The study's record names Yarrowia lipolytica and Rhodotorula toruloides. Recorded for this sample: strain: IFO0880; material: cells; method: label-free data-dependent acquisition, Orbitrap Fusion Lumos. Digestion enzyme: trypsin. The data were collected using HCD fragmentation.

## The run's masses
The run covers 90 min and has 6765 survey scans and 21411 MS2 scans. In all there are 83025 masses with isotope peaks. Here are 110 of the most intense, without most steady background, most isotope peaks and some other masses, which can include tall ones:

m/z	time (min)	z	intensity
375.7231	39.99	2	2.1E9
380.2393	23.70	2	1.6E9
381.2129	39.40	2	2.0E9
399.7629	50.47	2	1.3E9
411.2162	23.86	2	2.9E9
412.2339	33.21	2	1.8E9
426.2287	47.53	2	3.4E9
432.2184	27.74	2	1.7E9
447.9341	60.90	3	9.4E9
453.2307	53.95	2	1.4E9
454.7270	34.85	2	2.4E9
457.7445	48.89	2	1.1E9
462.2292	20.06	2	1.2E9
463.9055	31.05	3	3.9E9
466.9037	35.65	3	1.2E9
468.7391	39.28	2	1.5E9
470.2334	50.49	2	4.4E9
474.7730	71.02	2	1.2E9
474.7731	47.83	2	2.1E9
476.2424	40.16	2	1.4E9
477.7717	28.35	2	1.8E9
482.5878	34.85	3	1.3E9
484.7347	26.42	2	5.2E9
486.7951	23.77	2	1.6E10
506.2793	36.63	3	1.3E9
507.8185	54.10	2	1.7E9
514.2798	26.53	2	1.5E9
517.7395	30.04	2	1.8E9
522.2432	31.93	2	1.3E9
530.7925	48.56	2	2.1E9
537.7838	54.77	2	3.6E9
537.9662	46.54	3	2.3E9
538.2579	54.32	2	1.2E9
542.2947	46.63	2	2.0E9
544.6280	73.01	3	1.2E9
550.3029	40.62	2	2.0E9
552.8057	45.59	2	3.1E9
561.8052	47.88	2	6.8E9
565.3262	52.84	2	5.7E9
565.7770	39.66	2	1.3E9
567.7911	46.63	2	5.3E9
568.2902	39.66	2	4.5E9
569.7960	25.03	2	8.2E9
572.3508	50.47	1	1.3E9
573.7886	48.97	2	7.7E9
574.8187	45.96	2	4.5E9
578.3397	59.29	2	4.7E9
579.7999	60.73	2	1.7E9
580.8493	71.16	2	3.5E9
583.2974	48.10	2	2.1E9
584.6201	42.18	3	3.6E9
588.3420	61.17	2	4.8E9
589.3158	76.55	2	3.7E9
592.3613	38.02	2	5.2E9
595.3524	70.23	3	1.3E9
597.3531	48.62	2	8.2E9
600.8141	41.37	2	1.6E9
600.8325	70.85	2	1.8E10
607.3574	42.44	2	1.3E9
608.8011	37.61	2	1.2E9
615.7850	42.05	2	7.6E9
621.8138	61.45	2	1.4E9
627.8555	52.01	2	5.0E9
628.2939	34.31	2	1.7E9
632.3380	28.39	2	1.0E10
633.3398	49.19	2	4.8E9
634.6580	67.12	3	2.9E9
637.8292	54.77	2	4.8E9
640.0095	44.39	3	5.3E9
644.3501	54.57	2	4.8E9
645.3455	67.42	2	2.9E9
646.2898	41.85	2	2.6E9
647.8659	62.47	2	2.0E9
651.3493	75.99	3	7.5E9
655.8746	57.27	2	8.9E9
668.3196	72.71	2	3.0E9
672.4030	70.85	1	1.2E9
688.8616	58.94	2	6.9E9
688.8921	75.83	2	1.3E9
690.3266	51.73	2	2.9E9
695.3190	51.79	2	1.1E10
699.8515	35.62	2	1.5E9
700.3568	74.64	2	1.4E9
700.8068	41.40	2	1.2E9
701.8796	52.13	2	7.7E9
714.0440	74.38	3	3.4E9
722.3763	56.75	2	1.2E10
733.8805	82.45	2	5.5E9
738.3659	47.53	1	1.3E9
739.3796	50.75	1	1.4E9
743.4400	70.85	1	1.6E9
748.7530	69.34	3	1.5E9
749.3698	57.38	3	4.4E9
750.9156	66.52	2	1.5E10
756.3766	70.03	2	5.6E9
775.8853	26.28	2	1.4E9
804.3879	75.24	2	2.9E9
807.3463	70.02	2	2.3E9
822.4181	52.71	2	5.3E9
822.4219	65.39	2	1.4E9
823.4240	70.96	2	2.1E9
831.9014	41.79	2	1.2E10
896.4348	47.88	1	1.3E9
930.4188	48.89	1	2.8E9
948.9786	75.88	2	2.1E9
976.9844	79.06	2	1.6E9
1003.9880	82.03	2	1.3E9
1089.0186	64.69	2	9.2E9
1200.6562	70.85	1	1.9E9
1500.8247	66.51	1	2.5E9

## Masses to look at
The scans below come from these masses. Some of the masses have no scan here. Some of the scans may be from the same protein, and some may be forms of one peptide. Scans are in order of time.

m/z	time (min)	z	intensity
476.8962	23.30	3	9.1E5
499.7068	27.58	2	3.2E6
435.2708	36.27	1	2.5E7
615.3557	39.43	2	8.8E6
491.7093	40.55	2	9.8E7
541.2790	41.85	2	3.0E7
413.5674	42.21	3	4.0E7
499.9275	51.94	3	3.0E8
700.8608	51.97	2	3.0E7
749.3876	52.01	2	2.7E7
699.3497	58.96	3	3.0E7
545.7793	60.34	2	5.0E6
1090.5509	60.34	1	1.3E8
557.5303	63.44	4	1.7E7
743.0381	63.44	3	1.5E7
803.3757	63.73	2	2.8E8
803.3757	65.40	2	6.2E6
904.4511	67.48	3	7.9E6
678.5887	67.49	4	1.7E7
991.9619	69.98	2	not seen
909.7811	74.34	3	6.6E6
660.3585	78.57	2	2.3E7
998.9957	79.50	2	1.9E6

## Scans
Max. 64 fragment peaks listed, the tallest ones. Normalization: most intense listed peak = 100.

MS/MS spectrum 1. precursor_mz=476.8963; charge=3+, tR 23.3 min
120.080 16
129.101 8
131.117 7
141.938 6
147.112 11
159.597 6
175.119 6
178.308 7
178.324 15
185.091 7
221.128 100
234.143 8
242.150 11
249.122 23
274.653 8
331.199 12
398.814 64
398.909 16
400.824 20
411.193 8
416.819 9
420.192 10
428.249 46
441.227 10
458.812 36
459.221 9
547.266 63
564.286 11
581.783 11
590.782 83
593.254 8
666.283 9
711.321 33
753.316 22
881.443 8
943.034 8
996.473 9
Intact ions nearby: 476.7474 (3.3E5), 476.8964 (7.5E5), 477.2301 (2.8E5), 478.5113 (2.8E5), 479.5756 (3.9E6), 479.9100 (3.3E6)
Fragment assignments:
y1 +K: 147.112
y2 +S: 234.143
y3 +P: 331.199
y4 +P: 428.249
y9: 881.443
y9++: 441.227
y10 +D: 996.473
y11++ +P: 547.266
y12++ +S: 590.782
b2 +TF: 249.122
y1-H2O: 129.101
y12-H2O++: 581.783
a2: 221.128
internal SP: 185.091
F immonium: 120.080
Plausible peptides: {"TFSPDSSAHAPPSK": 0.99}
Source protein: DEAD/DEAH box helicase domain protein (AAT19DRAFT_9539, A0A2T0A2I0)

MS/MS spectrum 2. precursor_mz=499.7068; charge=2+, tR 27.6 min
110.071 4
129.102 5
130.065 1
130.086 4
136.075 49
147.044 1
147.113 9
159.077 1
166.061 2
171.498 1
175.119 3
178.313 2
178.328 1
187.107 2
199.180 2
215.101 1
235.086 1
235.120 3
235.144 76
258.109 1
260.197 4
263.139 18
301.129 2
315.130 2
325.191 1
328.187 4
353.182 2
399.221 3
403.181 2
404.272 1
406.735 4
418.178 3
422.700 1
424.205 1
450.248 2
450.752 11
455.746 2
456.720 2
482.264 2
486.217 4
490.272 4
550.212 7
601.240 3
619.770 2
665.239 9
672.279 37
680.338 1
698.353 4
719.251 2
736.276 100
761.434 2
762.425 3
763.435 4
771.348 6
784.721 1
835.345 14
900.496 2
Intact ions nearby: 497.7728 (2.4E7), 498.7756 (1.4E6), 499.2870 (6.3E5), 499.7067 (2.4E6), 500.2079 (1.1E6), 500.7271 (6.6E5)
Fragment assignments:
y1 +R: 175.119
y3 +M(+15.99)C(+125.05): 550.212
y4 +D: 665.239
y5 +A: 736.276
y6 +V: 835.345
y6++: 418.178
b2 +YV: 263.139
y3-CH4SO: 486.217
y4-CH4SO: 601.240
y5-CH4SO: 672.279
y5-NH3: 719.251
y6-CH4SO: 771.348
a2: 235.144
Y immonium: 136.075
Plausible peptides: {"YVADM(+15.99)C(+125.05)R": 0.99}
Source protein: RHTO0S01e17216g1_1 (RHTO0S_01e17216g, A0A061AF75)

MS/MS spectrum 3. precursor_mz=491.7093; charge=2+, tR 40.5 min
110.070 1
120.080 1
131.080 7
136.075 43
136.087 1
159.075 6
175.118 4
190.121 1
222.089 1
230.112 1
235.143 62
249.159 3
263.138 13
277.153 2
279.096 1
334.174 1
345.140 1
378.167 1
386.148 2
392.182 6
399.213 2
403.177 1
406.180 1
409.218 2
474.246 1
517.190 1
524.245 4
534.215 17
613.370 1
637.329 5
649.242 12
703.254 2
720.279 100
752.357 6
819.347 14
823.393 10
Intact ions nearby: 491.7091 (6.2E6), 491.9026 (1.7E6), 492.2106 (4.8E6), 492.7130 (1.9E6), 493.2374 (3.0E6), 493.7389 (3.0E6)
Against scan 2, this peptide measures about 16.00 Da lighter. The peaks in common include scan 2's b2 and y1. Shifted by that mass: scan 2's y3 to 534.215, y4 to 649.242, y5 to 720.279, y6 to 819.347.
Fragment assignments:
y1 +R: 175.118
y2 +C(+125.05): 403.177
y3 +M: 534.215
y4 +D: 649.242
y5 +A: 720.279
y6 +V: 819.347
b2 +YV: 263.138
b3 +A: 334.174
y2-NH3: 386.148
y3-NH3: 517.190
y5-NH3: 703.254
a2: 235.143
Y immonium: 136.075
Plausible peptides: {"YVADMC(+125.05)R": 0.99}
Source protein: RHTO0S01e17216g1_1 (RHTO0S_01e17216g, A0A061AF75)

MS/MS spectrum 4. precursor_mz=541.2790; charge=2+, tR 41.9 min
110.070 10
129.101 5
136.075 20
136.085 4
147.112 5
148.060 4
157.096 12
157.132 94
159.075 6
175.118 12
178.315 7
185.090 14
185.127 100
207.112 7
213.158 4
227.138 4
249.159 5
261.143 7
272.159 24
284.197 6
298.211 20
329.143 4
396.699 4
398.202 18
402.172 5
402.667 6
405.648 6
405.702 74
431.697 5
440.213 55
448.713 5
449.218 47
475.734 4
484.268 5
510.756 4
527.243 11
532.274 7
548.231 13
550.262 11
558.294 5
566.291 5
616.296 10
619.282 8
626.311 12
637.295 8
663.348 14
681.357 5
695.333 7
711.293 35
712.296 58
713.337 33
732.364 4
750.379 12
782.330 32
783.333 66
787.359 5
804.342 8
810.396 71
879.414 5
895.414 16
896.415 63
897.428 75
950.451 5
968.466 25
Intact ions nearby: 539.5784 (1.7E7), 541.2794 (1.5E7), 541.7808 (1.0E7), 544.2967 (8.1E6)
Fragment assignments:
y1 +E: 148.060
y2 +L: 261.143
y3 +H: 398.202
y4 +E: 527.243
y5 +V: 626.311
y6 +S: 713.337
y7 +P: 810.396
y7++: 405.702
y8 +S: 897.428
y8++: 449.218
y9 +A: 968.466
b2 +LA: 185.127
b3 +S: 272.159
y6-H2O: 695.333
y7-H2O++: 396.699
y8-H2O: 879.414
y8-H2O++: 440.213
y9-H2O: 950.451
y9-H2O++: 475.734
a2: 157.132
precursor-H2O++: 532.274
internal SP-CO: 157.096
internal AS: 159.075
internal SP: 185.090
internal PSVEH: 550.262
internal PSVEHL: 663.348
H immonium: 110.070
Plausible peptides: {"LASPSVEHLE": 0.99}
Source protein: Nucleoside diphosphate kinase (FGENESH: predicted gene_7.522, A0A0K3CM94)

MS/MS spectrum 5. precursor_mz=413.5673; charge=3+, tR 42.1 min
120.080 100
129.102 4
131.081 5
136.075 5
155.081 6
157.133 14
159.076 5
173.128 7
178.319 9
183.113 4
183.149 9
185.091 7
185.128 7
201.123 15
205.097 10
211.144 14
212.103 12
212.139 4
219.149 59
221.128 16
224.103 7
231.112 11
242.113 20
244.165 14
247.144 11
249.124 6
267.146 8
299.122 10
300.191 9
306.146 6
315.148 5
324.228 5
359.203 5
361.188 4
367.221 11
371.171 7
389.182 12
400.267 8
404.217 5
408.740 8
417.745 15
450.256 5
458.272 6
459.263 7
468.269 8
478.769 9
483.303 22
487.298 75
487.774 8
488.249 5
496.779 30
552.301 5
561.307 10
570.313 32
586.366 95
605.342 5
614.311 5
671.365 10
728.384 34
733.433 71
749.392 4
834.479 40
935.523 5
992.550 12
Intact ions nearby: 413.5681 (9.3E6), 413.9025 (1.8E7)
Fragment assignments:
y2 +PK: 244.165
y3 +R: 400.267
y4 +S: 487.298
y5 +V: 586.366
y6 +F: 733.433
y6++: 367.221
y7 +T: 834.479
y7++: 417.745
y8 +T: 935.523
y8++: 468.269
y9 +G: 992.550
y9++: 496.779
y10++ +F: 570.313
b2 +VF: 247.144
y1-H2O: 129.102
y7-H2O++: 408.740
y8-H2O++: 459.263
y9-H2O++: 487.774
y10-H2O++: 561.307
b5-H2O: 488.249
a2: 219.149
internal GT-CO: 131.081
internal GT: 159.076
internal FG: 205.097
internal TF-CO: 221.128
internal TF-H2O: 231.112
internal TF: 249.124
internal FGT: 306.146
F immonium: 120.080
Plausible peptides: {"VFGTTFVSRPK": 0.99}
Source protein: Ceramide very long chain fatty acid hydroxylase (RHTO0S_01e00760g, A0A061AJN0)

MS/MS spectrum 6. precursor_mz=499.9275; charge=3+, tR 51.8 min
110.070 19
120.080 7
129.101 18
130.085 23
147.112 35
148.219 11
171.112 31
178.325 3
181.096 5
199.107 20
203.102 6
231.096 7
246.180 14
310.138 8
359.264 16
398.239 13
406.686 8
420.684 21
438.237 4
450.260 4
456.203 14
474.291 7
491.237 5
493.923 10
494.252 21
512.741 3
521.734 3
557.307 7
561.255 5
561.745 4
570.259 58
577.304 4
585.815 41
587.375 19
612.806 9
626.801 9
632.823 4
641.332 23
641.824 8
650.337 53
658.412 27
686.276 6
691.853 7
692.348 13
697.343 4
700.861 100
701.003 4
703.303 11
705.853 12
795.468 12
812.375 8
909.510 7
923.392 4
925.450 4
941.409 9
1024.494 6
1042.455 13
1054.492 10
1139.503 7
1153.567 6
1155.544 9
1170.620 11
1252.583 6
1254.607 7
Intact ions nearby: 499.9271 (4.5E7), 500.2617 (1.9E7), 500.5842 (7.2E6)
Fragment assignments:
y1 +K: 147.112
y2 +V: 246.180
y3 +L: 359.264
y4 +D: 474.291
y5 +I: 587.375
y6 +A: 658.412
y7 +H: 795.468
y7++: 398.239
y8 +N: 909.510
y10++ +GF: 557.307
y11 +G: 1170.620
y11++: 585.815
y12++ +E: 650.337
y13++ +T: 700.861
b2 +PT: 199.107
b7: 703.303
b8++ +H: 420.684
b9++ +A: 456.203
b10++ +I: 512.741
b11 +D: 1139.503
b11++: 570.259
b12 +L: 1252.583
b12++: 626.801
y1-H2O: 129.101
y1-NH3: 130.085
y11-NH3++: 577.304
y12-H2O++: 641.332
y12-NH3++: 641.824
y13-H2O++: 691.853
y13-NH3++: 692.348
b2-H2O: 181.096
b3-H2O: 310.138
b7-NH3: 686.276
b11-H2O++: 561.255
b11-NH3++: 561.745
a2: 171.112
precursor-H2O+++: 493.923
precursor-NH3+++: 494.252
internal TE-CO: 203.102
internal TE: 231.096
H immonium: 110.070
F immonium: 120.080
Plausible peptides: {"PTEGGFNHAIDLVK": 0.99}
Source protein: RHTO0S01e17216g1_1 (RHTO0S_01e17216g, A0A061AF75)

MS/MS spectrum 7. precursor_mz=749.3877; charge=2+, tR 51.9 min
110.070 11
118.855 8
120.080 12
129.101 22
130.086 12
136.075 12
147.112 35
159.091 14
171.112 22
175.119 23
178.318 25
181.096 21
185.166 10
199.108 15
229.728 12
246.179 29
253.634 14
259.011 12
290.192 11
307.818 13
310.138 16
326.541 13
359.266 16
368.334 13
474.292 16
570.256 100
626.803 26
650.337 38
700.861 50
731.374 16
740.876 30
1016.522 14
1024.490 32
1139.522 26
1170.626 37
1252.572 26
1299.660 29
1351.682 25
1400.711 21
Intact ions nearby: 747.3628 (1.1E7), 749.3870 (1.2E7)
Same neutral mass as scan 6, at another charge and at about the same time. Recurring here: that scan's b12++, y1, y2, y3, y4, y11, y12++ and y13++.
Fragment assignments:
y1 +K: 147.112
y2 +V: 246.179
y3 +L: 359.266
y4 +D: 474.292
y11: 1170.626
y12 +E: 1299.660
y12++: 650.337
y13 +T: 1400.711
y13++: 700.861
b2 +PT: 199.108
b10: 1024.490
b11 +D: 1139.522
b11++: 570.256
b12 +L: 1252.572
b12++: 626.803
b13 +V: 1351.682
y1-H2O: 129.101
y1-NH3: 130.086
b2-H2O: 181.096
b3-H2O: 310.138
a2: 171.112
precursor-NH3++: 740.876
H immonium: 110.070
F immonium: 120.080
Plausible peptides: {"PTEGGFNHAIDLVK": 0.99}
Source protein: RHTO0S01e17216g1_1 (RHTO0S_01e17216g, A0A061AF75)

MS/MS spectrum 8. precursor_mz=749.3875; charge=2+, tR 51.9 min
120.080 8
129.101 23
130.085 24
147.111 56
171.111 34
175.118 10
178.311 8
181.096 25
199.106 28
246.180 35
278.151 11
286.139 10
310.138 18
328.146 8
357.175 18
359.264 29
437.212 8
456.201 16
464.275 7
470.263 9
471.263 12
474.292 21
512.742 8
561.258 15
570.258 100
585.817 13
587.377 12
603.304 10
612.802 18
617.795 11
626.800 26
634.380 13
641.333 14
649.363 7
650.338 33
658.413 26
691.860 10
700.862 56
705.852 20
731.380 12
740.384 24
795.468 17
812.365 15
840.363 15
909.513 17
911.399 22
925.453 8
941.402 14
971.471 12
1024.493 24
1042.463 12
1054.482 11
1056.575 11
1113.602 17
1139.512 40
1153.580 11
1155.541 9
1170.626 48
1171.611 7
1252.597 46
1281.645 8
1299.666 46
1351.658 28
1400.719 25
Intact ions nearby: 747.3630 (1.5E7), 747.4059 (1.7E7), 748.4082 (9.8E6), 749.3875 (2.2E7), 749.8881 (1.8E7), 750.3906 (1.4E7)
Same neutral mass as scan 6, at another charge and at about the same time. Shared peaks include scan 6's y5, y6, y7, y8, y11, y11++, y12++ and y13++.
Fragment assignments:
y1 +K: 147.111
y2 +V: 246.180
y3 +L: 359.264
y4 +D: 474.292
y5 +I: 587.377
y6 +A: 658.413
y7 +H: 795.468
y8 +N: 909.513
y9 +F: 1056.575
y10 +G: 1113.602
y11 +G: 1170.626
y11++: 585.817
y12 +E: 1299.666
y12++: 650.338
y13 +T: 1400.719
y13++: 700.862
b2 +PT: 199.106
b3 +E: 328.146
b8: 840.363
b9 +A: 911.399
b9++: 456.201
b10 +I: 1024.493
b10++: 512.742
b11 +D: 1139.512
b11++: 570.258
b12 +L: 1252.597
b12++: 626.800
b13 +V: 1351.658
y1-H2O: 129.101
y1-NH3: 130.085
y12-H2O: 1281.645
y12-H2O++: 641.333
y13-H2O++: 691.860
b2-H2O: 181.096
b3-H2O: 310.138
b11-H2O++: 561.258
b12-H2O++: 617.795
a2: 171.111
a8: 812.365
precursor-H2O++: 740.384
internal HAID: 437.212
F immonium: 120.080
Plausible peptides: {"PTEGGFNHAIDLVK": 0.99}
Source protein: RHTO0S01e17216g1_1 (RHTO0S_01e17216g, A0A061AF75)

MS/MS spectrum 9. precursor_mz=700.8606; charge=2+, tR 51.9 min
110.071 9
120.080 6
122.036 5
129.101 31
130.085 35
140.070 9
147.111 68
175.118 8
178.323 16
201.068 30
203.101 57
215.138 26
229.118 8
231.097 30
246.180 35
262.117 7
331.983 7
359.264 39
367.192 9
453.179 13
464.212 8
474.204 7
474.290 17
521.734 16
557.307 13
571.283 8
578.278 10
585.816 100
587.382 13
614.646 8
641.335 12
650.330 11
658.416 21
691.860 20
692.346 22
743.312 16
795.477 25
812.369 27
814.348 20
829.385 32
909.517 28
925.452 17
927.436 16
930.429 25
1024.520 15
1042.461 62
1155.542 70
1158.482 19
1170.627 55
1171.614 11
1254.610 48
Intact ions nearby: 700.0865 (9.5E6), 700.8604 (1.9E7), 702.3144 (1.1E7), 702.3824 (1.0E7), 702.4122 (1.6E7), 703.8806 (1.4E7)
Relative to scan 8, the neutral mass is about 97.05 Da lighter. The two peak together, so the shorter may have broken off the longer in the ion source. Shared peaks include scan 8's y4, y5, y6, y7, y8, y11, y11++ and y12++. Moved by the same mass, divided by the ion's charge: that scan's b3 to 231.097 (b2 here), b8 to 743.312 (b7 here), b9 to 814.348 (b8 here), b10 to 927.436 (b9 here), b10++ to 464.212 (b9++ here).
Fragment assignments:
y1 +K: 147.111
y2 +V: 246.180
y3 +L: 359.264
y4 +D: 474.290
y5 +I: 587.382
y6 +A: 658.416
y7 +H: 795.477
y8 +N: 909.517
y10++ +GF: 557.307
y11 +G: 1170.627
y11++: 585.816
y12++ +E: 650.330
b2 +TE: 231.097
b7: 743.312
b8 +A: 814.348
b9 +I: 927.436
b9++: 464.212
b10 +D: 1042.461
b10++: 521.734
b11 +L: 1155.542
b11++: 578.278
b12 +V: 1254.610
y1-H2O: 129.101
y1-NH3: 130.085
y12-H2O++: 641.335
b5-H2O: 474.204
a2: 203.101
precursor-H2O++: 691.860
precursor-NH3++: 692.346
internal ID: 229.118
internal FN: 262.117
H immonium: 110.071
F immonium: 120.080
Plausible peptides: {"TEGGFNHAIDLVK": 0.99}
Source protein: RHTO0S01e17216g1_1 (RHTO0S_01e17216g, A0A061AF75)

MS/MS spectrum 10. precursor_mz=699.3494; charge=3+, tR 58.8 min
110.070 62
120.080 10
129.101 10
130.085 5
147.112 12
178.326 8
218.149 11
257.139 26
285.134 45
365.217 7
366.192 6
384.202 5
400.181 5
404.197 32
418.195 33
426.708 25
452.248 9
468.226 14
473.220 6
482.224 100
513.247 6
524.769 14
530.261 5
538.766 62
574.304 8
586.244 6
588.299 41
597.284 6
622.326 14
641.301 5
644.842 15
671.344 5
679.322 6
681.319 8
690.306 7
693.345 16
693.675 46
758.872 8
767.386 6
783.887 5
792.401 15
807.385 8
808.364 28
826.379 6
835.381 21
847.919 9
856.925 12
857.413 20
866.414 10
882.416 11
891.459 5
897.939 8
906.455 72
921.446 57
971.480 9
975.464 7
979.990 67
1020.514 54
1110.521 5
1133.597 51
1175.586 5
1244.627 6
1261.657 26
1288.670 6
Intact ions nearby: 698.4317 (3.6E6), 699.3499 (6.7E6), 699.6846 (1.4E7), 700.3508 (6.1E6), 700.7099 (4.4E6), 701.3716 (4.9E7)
Fragment assignments:
y1 +K: 147.112
y2 +A: 218.149
y3 +F: 365.217
y4 +S: 452.248
y6 +C(+125.05)Q: 808.364
y7 +L: 921.446
y8 +V: 1020.514
y9 +L: 1133.597
y10 +Q: 1261.657
y13++ +QGH: 792.401
y14++ +E: 856.925
y15++ +V: 906.455
y16++ +F: 979.990
b2 +HF: 285.134
b3 +V: 384.202
b4 +E: 513.247
b5 +Q: 641.301
b7 +GH: 835.381
b7++: 418.195
b8++ +Q: 482.224
b9++ +L: 538.766
b10 +V: 1175.586
b10++: 588.299
b11 +L: 1288.670
b11++: 644.842
b12++ +C(+125.05): 758.872
b14++ +QS: 866.414
b16++ +FA: 975.464
y1-H2O: 129.101
y1-NH3: 130.085
y10-NH3: 1244.627
y10-H2O++: 622.326
y13-NH3++: 783.887
y14-H2O++: 847.919
y15-NH3++: 897.939
y16-NH3++: 971.480
b3-H2O: 366.192
b8-H2O++: 473.220
b14-H2O++: 857.413
a2: 257.139
a7: 807.385
precursor-H2O+++: 693.345
precursor-NH3+++: 693.675
H immonium: 110.070
F immonium: 120.080
Plausible peptides: {"HFVEQGHQLVLC(+125.05)QSFAK": 0.99}
Source protein: Aspartate aminotransferase (Rt10032_c05g2275, A0A511KD06)

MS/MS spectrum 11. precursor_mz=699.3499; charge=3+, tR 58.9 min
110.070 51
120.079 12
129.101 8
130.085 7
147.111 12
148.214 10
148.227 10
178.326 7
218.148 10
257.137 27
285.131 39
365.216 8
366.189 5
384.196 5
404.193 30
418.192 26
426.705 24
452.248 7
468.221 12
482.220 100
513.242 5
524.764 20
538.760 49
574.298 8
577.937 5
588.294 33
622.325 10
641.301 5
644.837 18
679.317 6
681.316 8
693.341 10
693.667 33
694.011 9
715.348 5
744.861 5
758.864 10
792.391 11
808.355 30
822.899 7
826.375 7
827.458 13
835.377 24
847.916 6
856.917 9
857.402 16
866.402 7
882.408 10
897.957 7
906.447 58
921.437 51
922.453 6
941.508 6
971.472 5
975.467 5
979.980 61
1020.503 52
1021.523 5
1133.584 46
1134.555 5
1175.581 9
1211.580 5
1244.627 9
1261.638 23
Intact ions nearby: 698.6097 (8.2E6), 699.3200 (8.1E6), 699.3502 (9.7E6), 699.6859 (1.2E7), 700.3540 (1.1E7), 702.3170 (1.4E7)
The same precursor as scan 10 and at about the same time. The peaks in common include scan 10's y7, y8, y9, y10, y13++, y14++, y15++ and y16++.
Fragment assignments:
y1 +K: 147.111
y2 +A: 218.148
y3 +F: 365.216
y4 +S: 452.248
y6 +C(+125.05)Q: 808.355
y7 +L: 921.437
y8 +V: 1020.503
y9 +L: 1133.584
y10 +Q: 1261.638
y13++ +QGH: 792.391
y14++ +E: 856.917
y15++ +V: 906.447
y16++ +F: 979.980
b2 +HF: 285.131
b3 +V: 384.196
b4 +E: 513.242
b5 +Q: 641.301
b7 +GH: 835.377
b7++: 418.192
b8++ +Q: 482.220
b9++ +L: 538.760
b10 +V: 1175.581
b10++: 588.294
b11++ +L: 644.837
b12++ +C(+125.05): 758.864
b13++ +Q: 822.899
b14++ +S: 866.402
b16++ +FA: 975.467
y1-H2O: 129.101
y1-NH3: 130.085
y10-NH3: 1244.627
y10-H2O++: 622.325
y14-H2O++: 847.916
y16-NH3++: 971.472
b3-H2O: 366.189
b14-H2O++: 857.402
a2: 257.137
precursor-H2O+++: 693.341
precursor-NH3+++: 693.667
H immonium: 110.070
F immonium: 120.079
Plausible peptides: {"HFVEQGHQLVLC(+125.05)QSFAK": 0.99}
Source protein: Aspartate aminotransferase (Rt10032_c05g2275, A0A511KD06)

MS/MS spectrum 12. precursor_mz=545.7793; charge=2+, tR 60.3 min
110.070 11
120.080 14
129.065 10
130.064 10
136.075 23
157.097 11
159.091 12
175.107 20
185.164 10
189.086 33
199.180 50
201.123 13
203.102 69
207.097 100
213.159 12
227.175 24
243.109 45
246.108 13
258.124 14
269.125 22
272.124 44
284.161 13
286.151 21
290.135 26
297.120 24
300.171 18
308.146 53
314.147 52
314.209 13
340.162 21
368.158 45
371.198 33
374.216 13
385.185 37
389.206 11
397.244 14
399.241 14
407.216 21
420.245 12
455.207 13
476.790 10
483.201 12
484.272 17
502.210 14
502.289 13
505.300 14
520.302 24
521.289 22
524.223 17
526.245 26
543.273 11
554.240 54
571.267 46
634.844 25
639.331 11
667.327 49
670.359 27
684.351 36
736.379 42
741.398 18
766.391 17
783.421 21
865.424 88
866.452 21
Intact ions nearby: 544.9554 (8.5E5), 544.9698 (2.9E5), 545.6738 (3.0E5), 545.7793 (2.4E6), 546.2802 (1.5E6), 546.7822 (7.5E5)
Fragment assignments:
y2 +TS: 207.097
y3 +T: 308.146
y4 +V: 407.216
y5 +I: 520.302
b2 +AG: 129.065
b3 +N: 243.109
b4 +A: 314.147
b5 +A: 385.185
b6 +W: 571.267
b7 +I: 684.351
b8 +V: 783.421
y2-H2O: 189.086
y3-H2O: 290.135
y4-H2O: 389.206
y5-H2O: 502.289
b4-NH3: 297.120
b5-NH3: 368.158
b6-NH3: 554.240
b7-NH3: 667.327
b8-NH3: 766.391
b9-H2O: 866.452
a4: 286.151
a6: 543.273
internal TT-CO: 175.107
internal IV-CO: 185.164
internal VT: 201.123
internal TT: 203.102
internal IV: 213.159
internal AW: 258.124
internal WI: 300.171
internal IVT: 314.209
internal WIV: 399.241
W immonium: 159.091
Plausible peptides: {"AGNAAWIVTTS": 0.99}
Source protein: Mitochondrial outer membrane translocase complex, subunit Tom22 (AAT19DRAFT_10774, A0A2S9ZXZ5)

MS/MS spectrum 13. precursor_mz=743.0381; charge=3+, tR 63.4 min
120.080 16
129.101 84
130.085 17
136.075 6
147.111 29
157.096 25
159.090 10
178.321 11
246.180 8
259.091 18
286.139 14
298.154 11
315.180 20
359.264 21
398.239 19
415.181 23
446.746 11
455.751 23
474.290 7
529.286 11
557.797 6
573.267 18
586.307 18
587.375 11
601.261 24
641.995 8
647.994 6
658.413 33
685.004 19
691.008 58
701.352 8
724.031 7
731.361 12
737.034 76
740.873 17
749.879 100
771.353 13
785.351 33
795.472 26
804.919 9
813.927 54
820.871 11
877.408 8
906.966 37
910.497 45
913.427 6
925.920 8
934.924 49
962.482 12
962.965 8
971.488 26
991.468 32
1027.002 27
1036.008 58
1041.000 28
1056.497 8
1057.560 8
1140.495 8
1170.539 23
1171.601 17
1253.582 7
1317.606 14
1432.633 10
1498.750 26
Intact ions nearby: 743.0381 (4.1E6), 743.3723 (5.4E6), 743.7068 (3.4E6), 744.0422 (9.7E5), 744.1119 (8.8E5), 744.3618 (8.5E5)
Against scan 7, this peptide measures about 729.33 Da heavier. The peaks in common include that scan's y1, y2, y3 and y4. Moved by the same mass, divided by the ion's charge: that scan's b11++ to 934.924 (b17++ here), b12++ to 991.468 (b18++ here).
Fragment assignments:
y1 +K: 147.111
y2 +V: 246.180
y3 +L: 359.264
y4 +D: 474.290
y5 +I: 587.375
y6 +A: 658.413
y7 +H: 795.472
y7++: 398.239
y8 +N(+0.98): 910.497
y8++: 455.751
y9 +F: 1057.560
y9++: 529.286
y10++ +G: 557.797
y11 +G: 1171.601
y11++: 586.307
y13++ +TE: 701.352
y14 +P: 1498.750
y14++: 749.879
y15++ +K: 813.927
y16++ +W: 906.966
y17++ +E: 971.488
y17+++: 647.994
y18++ +E: 1036.008
y18+++: 691.008
y19+++ +V: 724.031
b2 +GV: 157.096
b3 +E: 286.139
b4 +E: 415.181
b5 +W: 601.261
b9: 1056.497
b11 +GG: 1170.539
b12 +F: 1317.606
b13 +N(+0.98): 1432.633
b14++ +H: 785.351
b15++ +A: 820.871
b16++ +I: 877.408
b17++ +D: 934.924
b18++ +L: 991.468
b19++ +V: 1041.000
y1-NH3: 130.085
y8-H2O++: 446.746
y14-H2O++: 740.873
y15-H2O++: 804.919
y17-H2O++: 962.482
y17-NH3++: 962.965
y18-H2O++: 1027.002
b17-H2O++: 925.920
a2: 129.101
a5: 573.267
precursor-H2O+++: 737.034
internal EE: 259.091
internal WK: 315.180
F immonium: 120.080
W immonium: 159.090
Plausible peptides: {"GVEEWKPTEGGFN(+0.98)HAIDLVK": 0.99}
Source protein: RHTO0S01e17216g1_1 (RHTO0S_01e17216g, A0A061AF75)

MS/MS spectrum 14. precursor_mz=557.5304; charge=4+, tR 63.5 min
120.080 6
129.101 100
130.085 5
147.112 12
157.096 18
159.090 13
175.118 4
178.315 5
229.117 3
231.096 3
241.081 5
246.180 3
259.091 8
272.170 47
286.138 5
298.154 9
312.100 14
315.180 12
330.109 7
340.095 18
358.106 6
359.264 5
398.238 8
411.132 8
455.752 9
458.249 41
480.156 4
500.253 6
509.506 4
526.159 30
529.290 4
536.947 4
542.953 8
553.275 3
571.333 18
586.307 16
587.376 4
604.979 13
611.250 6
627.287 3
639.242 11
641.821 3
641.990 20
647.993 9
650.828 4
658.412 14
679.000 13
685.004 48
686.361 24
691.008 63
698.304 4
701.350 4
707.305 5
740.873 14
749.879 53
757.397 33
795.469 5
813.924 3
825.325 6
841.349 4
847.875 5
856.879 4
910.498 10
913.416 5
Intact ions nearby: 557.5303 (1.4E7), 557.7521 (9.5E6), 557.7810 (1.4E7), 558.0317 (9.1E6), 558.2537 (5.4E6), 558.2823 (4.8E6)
The same neutral mass as scan 13, at another charge and at about the same time. Shared peaks include scan 13's y8++, y9++, y11++, y13++, y14++, y15++, y17+++ and y18+++.
Fragment assignments:
y1 +K: 147.112
y2 +V: 246.180
y3 +L: 359.264
y5 +ID: 587.376
y6 +A: 658.412
y7 +H: 795.469
y7++: 398.238
y8 +N(+0.98): 910.498
y8++: 455.752
y9++ +F: 529.290
y11++ +GG: 586.307
y12++ +E: 650.828
y13++ +T: 701.350
y14++ +P: 749.879
y14+++: 500.253
y15++ +K: 813.924
y15+++: 542.953
y16+++ +W: 604.979
y17+++ +E: 647.993
y18+++ +E: 691.008
b2 +GV: 157.096
b3 +E: 286.138
y1-NH3: 130.085
y12-H2O++: 641.821
y14-H2O++: 740.873
a2: 129.101
precursor-NH3++++: 553.275
internal VE: 229.117
internal TE: 231.096
internal EE-H2O: 241.081
internal EE: 259.091
internal WK: 315.180
F immonium: 120.080
W immonium: 159.090
Plausible peptides: {"GVEEWKPTEGGFN(+0.98)HAIDLVK": 0.99}
Source protein: RHTO0S01e17216g1_1 (RHTO0S_01e17216g, A0A061AF75)

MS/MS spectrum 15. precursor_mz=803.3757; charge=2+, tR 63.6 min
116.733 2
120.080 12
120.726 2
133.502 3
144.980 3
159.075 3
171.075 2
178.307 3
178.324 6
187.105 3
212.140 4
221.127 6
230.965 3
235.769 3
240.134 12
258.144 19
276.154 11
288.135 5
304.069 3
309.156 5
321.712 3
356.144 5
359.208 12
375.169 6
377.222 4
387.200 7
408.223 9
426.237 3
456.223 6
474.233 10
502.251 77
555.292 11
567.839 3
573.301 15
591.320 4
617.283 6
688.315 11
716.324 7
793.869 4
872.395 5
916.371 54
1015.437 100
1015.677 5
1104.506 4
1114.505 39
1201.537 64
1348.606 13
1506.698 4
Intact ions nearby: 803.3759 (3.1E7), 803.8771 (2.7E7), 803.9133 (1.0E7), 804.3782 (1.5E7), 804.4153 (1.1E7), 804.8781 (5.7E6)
Fragment assignments:
y2 +EK: 276.154
y4 +PE: 502.251
y5 +D: 617.283
y6 +A: 688.315
y7 +C(+125.05): 916.371
y8 +V: 1015.437
y9 +V: 1114.505
y11 +FS: 1348.606
y13 +GT: 1506.698
b3 +VGT: 258.144
b6 +FSV: 591.320
b10: 1104.506
b11 +P: 1201.537
y12-H2O++: 716.324
b3-H2O: 240.134
b4-H2O: 387.200
b5-H2O: 474.233
b6-H2O: 573.301
internal GT: 159.075
internal PEE: 356.144
F immonium: 120.080
Plausible peptides: {"VGTFSVVC(+125.05)ADPEEK": 0.99}
Source protein: Aspartate aminotransferase (Rt10032_c05g2275, A0A511KD06)

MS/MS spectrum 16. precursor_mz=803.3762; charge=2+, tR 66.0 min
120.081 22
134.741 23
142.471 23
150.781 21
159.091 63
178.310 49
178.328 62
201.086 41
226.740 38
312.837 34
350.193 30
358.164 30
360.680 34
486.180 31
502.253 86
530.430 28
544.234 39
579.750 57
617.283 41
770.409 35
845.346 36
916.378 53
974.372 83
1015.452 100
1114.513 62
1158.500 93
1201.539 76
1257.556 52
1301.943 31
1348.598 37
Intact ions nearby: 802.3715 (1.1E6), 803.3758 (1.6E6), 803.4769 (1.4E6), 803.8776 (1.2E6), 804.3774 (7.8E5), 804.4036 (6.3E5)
The same precursor as scan 15, but 2 min later. Shared peaks include scan 15's b11, y4, y5, y7, y8, y9 and y11.
Fragment assignments:
y4: 502.253
y5 +D: 617.283
y7 +C(+125.05)A: 916.378
y8 +V: 1015.452
y9 +V: 1114.513
y11 +FS: 1348.598
b11: 1201.539
F immonium: 120.081
Plausible peptides: {"VGTFSVVC(+125.05)ADPEEK": 0.99}
Source protein: Aspartate aminotransferase (Rt10032_c05g2275, A0A511KD06)

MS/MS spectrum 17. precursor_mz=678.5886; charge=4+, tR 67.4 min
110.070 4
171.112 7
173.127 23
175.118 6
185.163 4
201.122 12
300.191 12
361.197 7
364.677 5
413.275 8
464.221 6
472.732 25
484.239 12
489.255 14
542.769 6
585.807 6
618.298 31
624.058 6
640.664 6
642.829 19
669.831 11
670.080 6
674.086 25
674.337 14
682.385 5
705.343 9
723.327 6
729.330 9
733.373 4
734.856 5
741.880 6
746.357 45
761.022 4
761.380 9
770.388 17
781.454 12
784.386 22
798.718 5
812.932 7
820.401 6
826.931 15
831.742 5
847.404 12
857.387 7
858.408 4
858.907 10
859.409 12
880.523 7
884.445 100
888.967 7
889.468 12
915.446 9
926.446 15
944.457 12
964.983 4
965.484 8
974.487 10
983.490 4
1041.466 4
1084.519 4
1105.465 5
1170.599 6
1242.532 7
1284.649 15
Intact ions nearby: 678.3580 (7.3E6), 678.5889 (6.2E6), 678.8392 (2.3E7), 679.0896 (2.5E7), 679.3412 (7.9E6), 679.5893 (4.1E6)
Fragment assignments:
y1 +R: 175.118
y2 +W: 361.197
y3 +Q: 489.255
y4 +E: 618.298
y5 +Q: 746.357
y6 +T: 847.404
y7 +P: 944.457
y7++: 472.732
y18+++: 729.330
b2 +SI: 201.122
b3 +V: 300.191
b4 +L: 413.275
b10: 1170.599
b10++: 585.807
b11 +N: 1284.649
b11++: 642.829
b13++ +PT: 741.880
b14++ +G: 770.388
b15++ +I: 826.931
b16++ +D: 884.445
b18++ +PT: 983.490
b21+++ +QEQ: 784.386
y5-H2O++: 364.677
y7-H2O: 926.446
y7-NH3++: 464.221
y8-H2O: 1041.466
y12-H2O++: 705.343
b14-H2O++: 761.380
b18-H2O++: 974.487
a2: 173.127
precursor-H2O++++: 674.086
precursor-NH3++++: 674.337
internal GI: 171.112
internal PTGID: 484.239
H immonium: 110.070
Plausible peptides: {"SIVLLHAC(+125.05)AHNPTGIDPTQEQWR": 0.99}
Source protein: Aspartate aminotransferase (Rt10032_c05g2275, A0A511KD06)

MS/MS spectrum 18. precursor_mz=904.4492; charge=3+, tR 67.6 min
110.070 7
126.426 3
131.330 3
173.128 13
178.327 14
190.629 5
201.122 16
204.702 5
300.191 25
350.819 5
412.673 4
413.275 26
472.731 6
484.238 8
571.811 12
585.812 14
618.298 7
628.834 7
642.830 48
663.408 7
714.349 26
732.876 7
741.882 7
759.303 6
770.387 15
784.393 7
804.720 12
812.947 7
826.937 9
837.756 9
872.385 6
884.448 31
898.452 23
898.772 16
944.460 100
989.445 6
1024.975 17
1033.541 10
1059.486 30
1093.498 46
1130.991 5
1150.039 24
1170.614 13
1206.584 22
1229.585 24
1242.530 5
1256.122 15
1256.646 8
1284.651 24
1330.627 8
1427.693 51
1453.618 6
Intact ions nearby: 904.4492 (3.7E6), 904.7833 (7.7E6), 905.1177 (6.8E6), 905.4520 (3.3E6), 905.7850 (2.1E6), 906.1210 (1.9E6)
The same neutral mass as scan 17, at another charge and at about the same time. Recurring here: that scan's b11++, b13++, b14++, b15++, b16++, y4, y7 and y7++.
Fragment assignments:
y4: 618.298
y7 +PTQ: 944.460
y7++: 472.731
y8 +D: 1059.486
y10 +GI: 1229.585
y11 +T: 1330.627
y12 +P: 1427.693
y12++: 714.349
y16++: 989.445
y17++ +A: 1024.975
y18++ +H: 1093.498
y19++ +L: 1150.039
y20++ +L: 1206.584
y20+++: 804.720
y21++ +V: 1256.122
b2 +SI: 201.122
b3 +V: 300.191
b4 +L: 413.275
b6 +LH: 663.408
b9 +AC(+125.05)A: 1033.541
b10 +H: 1170.614
b10++: 585.812
b11 +N: 1284.651
b11++: 642.830
b13++ +PT: 741.882
b14++ +G: 770.387
b15++ +I: 826.937
b16++ +D: 884.448
b13-H2O++: 732.876
a2: 173.128
precursor-H2O+++: 898.452
precursor-NH3+++: 898.772
internal PTGID: 484.238
H immonium: 110.070
Plausible peptides: {"SIVLLHAC(+125.05)AHNPTGIDPTQEQWR": 0.99}
Source protein: Aspartate aminotransferase (Rt10032_c05g2275, A0A511KD06)

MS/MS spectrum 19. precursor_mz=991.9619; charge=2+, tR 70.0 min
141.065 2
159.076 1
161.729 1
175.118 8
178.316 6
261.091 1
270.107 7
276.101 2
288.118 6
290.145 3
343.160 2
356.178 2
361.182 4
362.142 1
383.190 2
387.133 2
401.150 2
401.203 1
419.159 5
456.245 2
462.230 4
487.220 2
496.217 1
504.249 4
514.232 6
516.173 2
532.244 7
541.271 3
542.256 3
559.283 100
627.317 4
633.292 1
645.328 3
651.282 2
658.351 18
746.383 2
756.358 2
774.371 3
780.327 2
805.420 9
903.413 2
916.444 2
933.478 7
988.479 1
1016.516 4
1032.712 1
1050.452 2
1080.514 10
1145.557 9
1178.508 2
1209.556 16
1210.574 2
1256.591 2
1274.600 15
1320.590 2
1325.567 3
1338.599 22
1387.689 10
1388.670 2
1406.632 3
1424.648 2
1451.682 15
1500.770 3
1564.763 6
Fragment assignments:
y1 +R: 175.118
y2 +D: 290.145
y3 +A: 361.182
y4 +T: 462.230
y5 +P: 559.283
y6 +V: 658.351
y7 +F: 805.420
y8 +Q: 933.478
y9 +M(+15.99): 1080.514
y10 +E: 1209.556
y11 +E: 1338.599
y12 +L: 1451.682
y13 +L: 1564.763
b2 +GT: 159.076
b3 +E: 288.118
b4 +M: 419.159
b5 +L: 532.244
b6 +L: 645.328
b7 +E: 774.371
b8 +E: 903.413
b9 +M(+15.99): 1050.452
b10 +Q: 1178.508
b11 +F: 1325.567
b12 +V: 1424.648
y5-H2O: 541.271
y5-NH3: 542.256
y8-NH3: 916.444
y9-CH4SO: 1016.516
y10-CH4SO: 1145.557
y11-CH4SO: 1274.600
y11-H2O: 1320.590
y12-CH4SO: 1387.689
y13-CH4SO: 1500.770
b2-H2O: 141.065
b3-H2O: 270.107
b4-H2O: 401.150
b5-H2O: 514.232
b6-H2O: 627.317
b7-H2O: 756.358
b12-H2O: 1406.632
a5: 504.249
internal EM: 261.091
internal M(+15.99)Q: 276.101
Plausible peptides: {"GTEMLLEEM(+15.99)QFVPTADR": 0.99}
Source protein: RHTO0S01e17216g1_1 (RHTO0S_01e17216g, A0A061AF75)

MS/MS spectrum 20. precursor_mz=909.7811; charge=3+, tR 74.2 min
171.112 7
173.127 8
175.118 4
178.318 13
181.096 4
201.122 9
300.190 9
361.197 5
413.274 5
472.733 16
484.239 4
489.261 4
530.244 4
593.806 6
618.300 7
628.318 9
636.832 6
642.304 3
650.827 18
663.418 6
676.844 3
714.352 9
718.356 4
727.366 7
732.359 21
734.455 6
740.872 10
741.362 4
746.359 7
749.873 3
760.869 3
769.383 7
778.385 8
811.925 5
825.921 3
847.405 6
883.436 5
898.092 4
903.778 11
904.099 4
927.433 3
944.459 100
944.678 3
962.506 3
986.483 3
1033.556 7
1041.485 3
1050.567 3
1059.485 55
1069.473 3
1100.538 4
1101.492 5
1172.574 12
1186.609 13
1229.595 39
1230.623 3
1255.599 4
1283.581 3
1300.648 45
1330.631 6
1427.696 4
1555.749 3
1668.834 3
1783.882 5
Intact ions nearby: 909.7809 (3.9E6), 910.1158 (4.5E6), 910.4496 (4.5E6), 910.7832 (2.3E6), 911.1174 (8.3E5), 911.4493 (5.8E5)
Relative to scan 18, the neutral mass is about 16.00 Da heavier. The peaks in common include that scan's y4, y7, y7++, y8, y10, y11, y12 and y12++. Moved by the same mass, divided by the ion's charge: scan 18's b10 to 1186.609, b10++ to 593.806, b11 to 1300.648, b11++ to 650.827, b13++ to 749.873.
Fragment assignments:
y1 +R: 175.118
y2 +W: 361.197
y3 +Q: 489.261
y4 +E: 618.300
y5 +Q: 746.359
y6 +T: 847.405
y7 +P: 944.459
y7++: 472.733
y8 +D: 1059.485
y8++: 530.244
y9 +I: 1172.574
y10 +G: 1229.595
y11 +T: 1330.631
y12 +P: 1427.696
y12++: 714.352
y18++: 1101.492
b2 +SI: 201.122
b3 +V: 300.190
b4 +L: 413.274
b6 +LH: 663.418
b7 +A: 734.455
b8 +C(+125.05): 962.506
b9 +A: 1033.556
b10 +H(+15.99): 1186.609
b10++: 593.806
b11 +N: 1300.648
b11++: 650.827
b13++ +PT: 749.873
b14 +G: 1555.749
b14++: 778.385
b15 +I: 1668.834
b16 +D: 1783.882
y7-NH3: 927.433
y8-H2O: 1041.485
y21-NH3++: 1255.599
b11-NH3++: 642.304
b13-H2O++: 740.872
b13-NH3++: 741.362
b14-H2O++: 769.383
b15-H2O++: 825.921
b16-H2O++: 883.436
a2: 173.127
precursor-H2O+++: 903.778
precursor-NH3+++: 904.099
internal GI: 171.112
internal PTGID: 484.239
Plausible peptides: {"SIVLLHAC(+125.05)AH(+15.99)NPTGIDPTQEQWR": 0.90}
Source protein: Aspartate aminotransferase (Rt10032_c05g2275, A0A511KD06)

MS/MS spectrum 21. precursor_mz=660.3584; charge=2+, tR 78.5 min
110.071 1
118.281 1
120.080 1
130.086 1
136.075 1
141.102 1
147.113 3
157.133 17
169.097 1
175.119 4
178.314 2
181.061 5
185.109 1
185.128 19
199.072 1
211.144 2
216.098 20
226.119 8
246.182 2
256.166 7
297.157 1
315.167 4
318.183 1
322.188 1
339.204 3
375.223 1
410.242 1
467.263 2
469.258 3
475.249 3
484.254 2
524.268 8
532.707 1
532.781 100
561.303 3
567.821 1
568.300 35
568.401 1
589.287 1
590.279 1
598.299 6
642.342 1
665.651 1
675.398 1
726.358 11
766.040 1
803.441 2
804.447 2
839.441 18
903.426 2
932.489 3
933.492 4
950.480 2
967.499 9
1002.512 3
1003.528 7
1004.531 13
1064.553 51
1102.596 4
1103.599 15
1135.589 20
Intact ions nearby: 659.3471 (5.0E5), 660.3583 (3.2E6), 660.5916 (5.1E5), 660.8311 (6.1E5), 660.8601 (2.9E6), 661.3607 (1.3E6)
Fragment assignments:
y1 +R: 175.119
y2 +F: 322.188
y3 +F: 469.258
y4 +E: 598.299
y5 +Q: 726.358
y6 +L: 839.441
y7 +Q: 967.499
y7++: 484.254
y8 +P: 1064.553
y8++: 532.781
y9 +A: 1135.589
y9++: 568.300
b2 +AI: 185.128
b3 +A: 256.166
y7-NH3: 950.480
y7-H2O++: 475.249
y8-NH3++: 524.268
a2: 157.133
internal AP-CO: 141.102
internal AP: 169.097
internal PQ: 226.119
internal APQ: 297.157
internal PQL: 339.204
internal IAPQ: 410.242
internal PQLQ: 467.263
F immonium: 120.080
Plausible peptides: {"AIAPQLQEFFR": 0.99}
Source protein: Uncharacterized protein (FGENESH: predicted gene_5.26, A0A0K3CDJ0)

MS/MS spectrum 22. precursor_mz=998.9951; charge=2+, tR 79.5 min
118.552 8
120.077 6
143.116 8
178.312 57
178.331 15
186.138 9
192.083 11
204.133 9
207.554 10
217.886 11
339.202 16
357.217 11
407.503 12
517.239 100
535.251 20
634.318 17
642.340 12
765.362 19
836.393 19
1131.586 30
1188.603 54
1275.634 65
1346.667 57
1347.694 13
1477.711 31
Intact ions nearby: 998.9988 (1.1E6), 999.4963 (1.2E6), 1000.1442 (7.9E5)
Fragment assignments:
y2 +GK: 204.133
y4 +W(+15.99)E: 535.251
y5 +V: 634.318
y6 +M: 765.362
y7 +A: 836.393
y10 +PVV: 1131.586
y11 +G: 1188.603
y12 +S: 1275.634
y13 +A: 1346.667
y14 +M: 1477.711
b4: 357.217
y4-H2O: 517.239
b4-H2O: 339.202
a2: 143.116
Plausible peptides: {"GLVSYMASGPVVAMVW(+15.99)EGK": 0.65, "GLVSYMASGPVVAM(+15.99)VWEGK": 0.30}
The fragments leave the site open.
Source protein: Nucleoside diphosphate kinase (FGENESH: predicted gene_7.522, A0A0K3CM94)

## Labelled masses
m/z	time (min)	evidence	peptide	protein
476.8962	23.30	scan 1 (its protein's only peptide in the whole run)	TFSPDSSAHAPPSK	DEAD/DEAH box helicase domain protein (A0A2T0A2I0) (rests on one peptide)
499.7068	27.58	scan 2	YVADM(+15.99)C(+125.05)R	RHTO0S01e17216g1_1 (A0A061AF75)
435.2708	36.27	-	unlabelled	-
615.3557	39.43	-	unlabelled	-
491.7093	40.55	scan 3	YVADMC(+125.05)R	RHTO0S01e17216g1_1 (A0A061AF75)
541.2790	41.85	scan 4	LASPSVEHLE	Nucleoside diphosphate kinase (A0A0K3CM94)
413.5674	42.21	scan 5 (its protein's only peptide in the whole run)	VFGTTFVSRPK	Ceramide very long chain fatty acid hydroxylase (A0A061AJN0) (rests on one peptide)
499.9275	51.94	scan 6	PTEGGFNHAIDLVK	RHTO0S01e17216g1_1 (A0A061AF75)
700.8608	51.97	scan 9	TEGGFNHAIDLVK	RHTO0S01e17216g1_1 (A0A061AF75)
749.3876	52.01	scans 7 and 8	PTEGGFNHAIDLVK	RHTO0S01e17216g1_1 (A0A061AF75)
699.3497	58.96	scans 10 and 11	HFVEQGHQLVLC(+125.05)QSFAK	Aspartate aminotransferase (A0A511KD06)
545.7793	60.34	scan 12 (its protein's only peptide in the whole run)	AGNAAWIVTTS	Mitochondrial outer membrane translocase complex, subunit Tom22 (A0A2S9ZXZ5) (rests on one peptide)
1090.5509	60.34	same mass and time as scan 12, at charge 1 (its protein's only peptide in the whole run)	AGNAAWIVTTS	Mitochondrial outer membrane translocase complex, subunit Tom22 (A0A2S9ZXZ5) (rests on one peptide)
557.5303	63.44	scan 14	GVEEWKPTEGGFN(+0.98)HAIDLVK	RHTO0S01e17216g1_1 (A0A061AF75)
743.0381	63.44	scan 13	GVEEWKPTEGGFN(+0.98)HAIDLVK	RHTO0S01e17216g1_1 (A0A061AF75)
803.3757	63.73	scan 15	VGTFSVVC(+125.05)ADPEEK	Aspartate aminotransferase (A0A511KD06)
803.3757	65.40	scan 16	VGTFSVVC(+125.05)ADPEEK	Aspartate aminotransferase (A0A511KD06)
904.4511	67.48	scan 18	SIVLLHAC(+125.05)AHNPTGIDPTQEQWR	Aspartate aminotransferase (A0A511KD06)
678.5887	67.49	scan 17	SIVLLHAC(+125.05)AHNPTGIDPTQEQWR	Aspartate aminotransferase (A0A511KD06)
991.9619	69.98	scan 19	GTEMLLEEM(+15.99)QFVPTADR	RHTO0S01e17216g1_1 (A0A061AF75)
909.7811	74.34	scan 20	SIVLLHAC(+125.05)AH(+15.99)NPTGIDPTQEQWR	Aspartate aminotransferase (A0A511KD06)
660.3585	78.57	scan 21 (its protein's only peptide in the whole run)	AIAPQLQEFFR	Uncharacterized protein (A0A0K3CDJ0) (rests on one peptide)
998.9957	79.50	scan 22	GLVSYMASGPVVAMVW(+15.99)EGK (site uncertain)	Nucleoside diphosphate kinase (A0A0K3CM94)

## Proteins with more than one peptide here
- Scans 2, 3, 6, 7, 8, 9, 13, 14 and 19: 5 peptides of RHTO0S01e17216g1_1 (RHTO0S_01e17216g, A0A061AF75). These scans cover residues 118-137, 258-264 and 286-302 of its 599 residues.
- Scans 4 and 22: 2 peptides of Nucleoside diphosphate kinase (FGENESH: predicted gene_7.522, A0A0K3CM94). These scans cover residues 37-46 and 60-78 of its 149 residues.
- Scans 10, 11, 15, 16, 17, 18 and 20: 3 peptides of Aspartate aminotransferase (Rt10032_c05g2275, A0A511KD06). These scans cover residues 197-219, 255-271 and 280-293 of its 425 residues.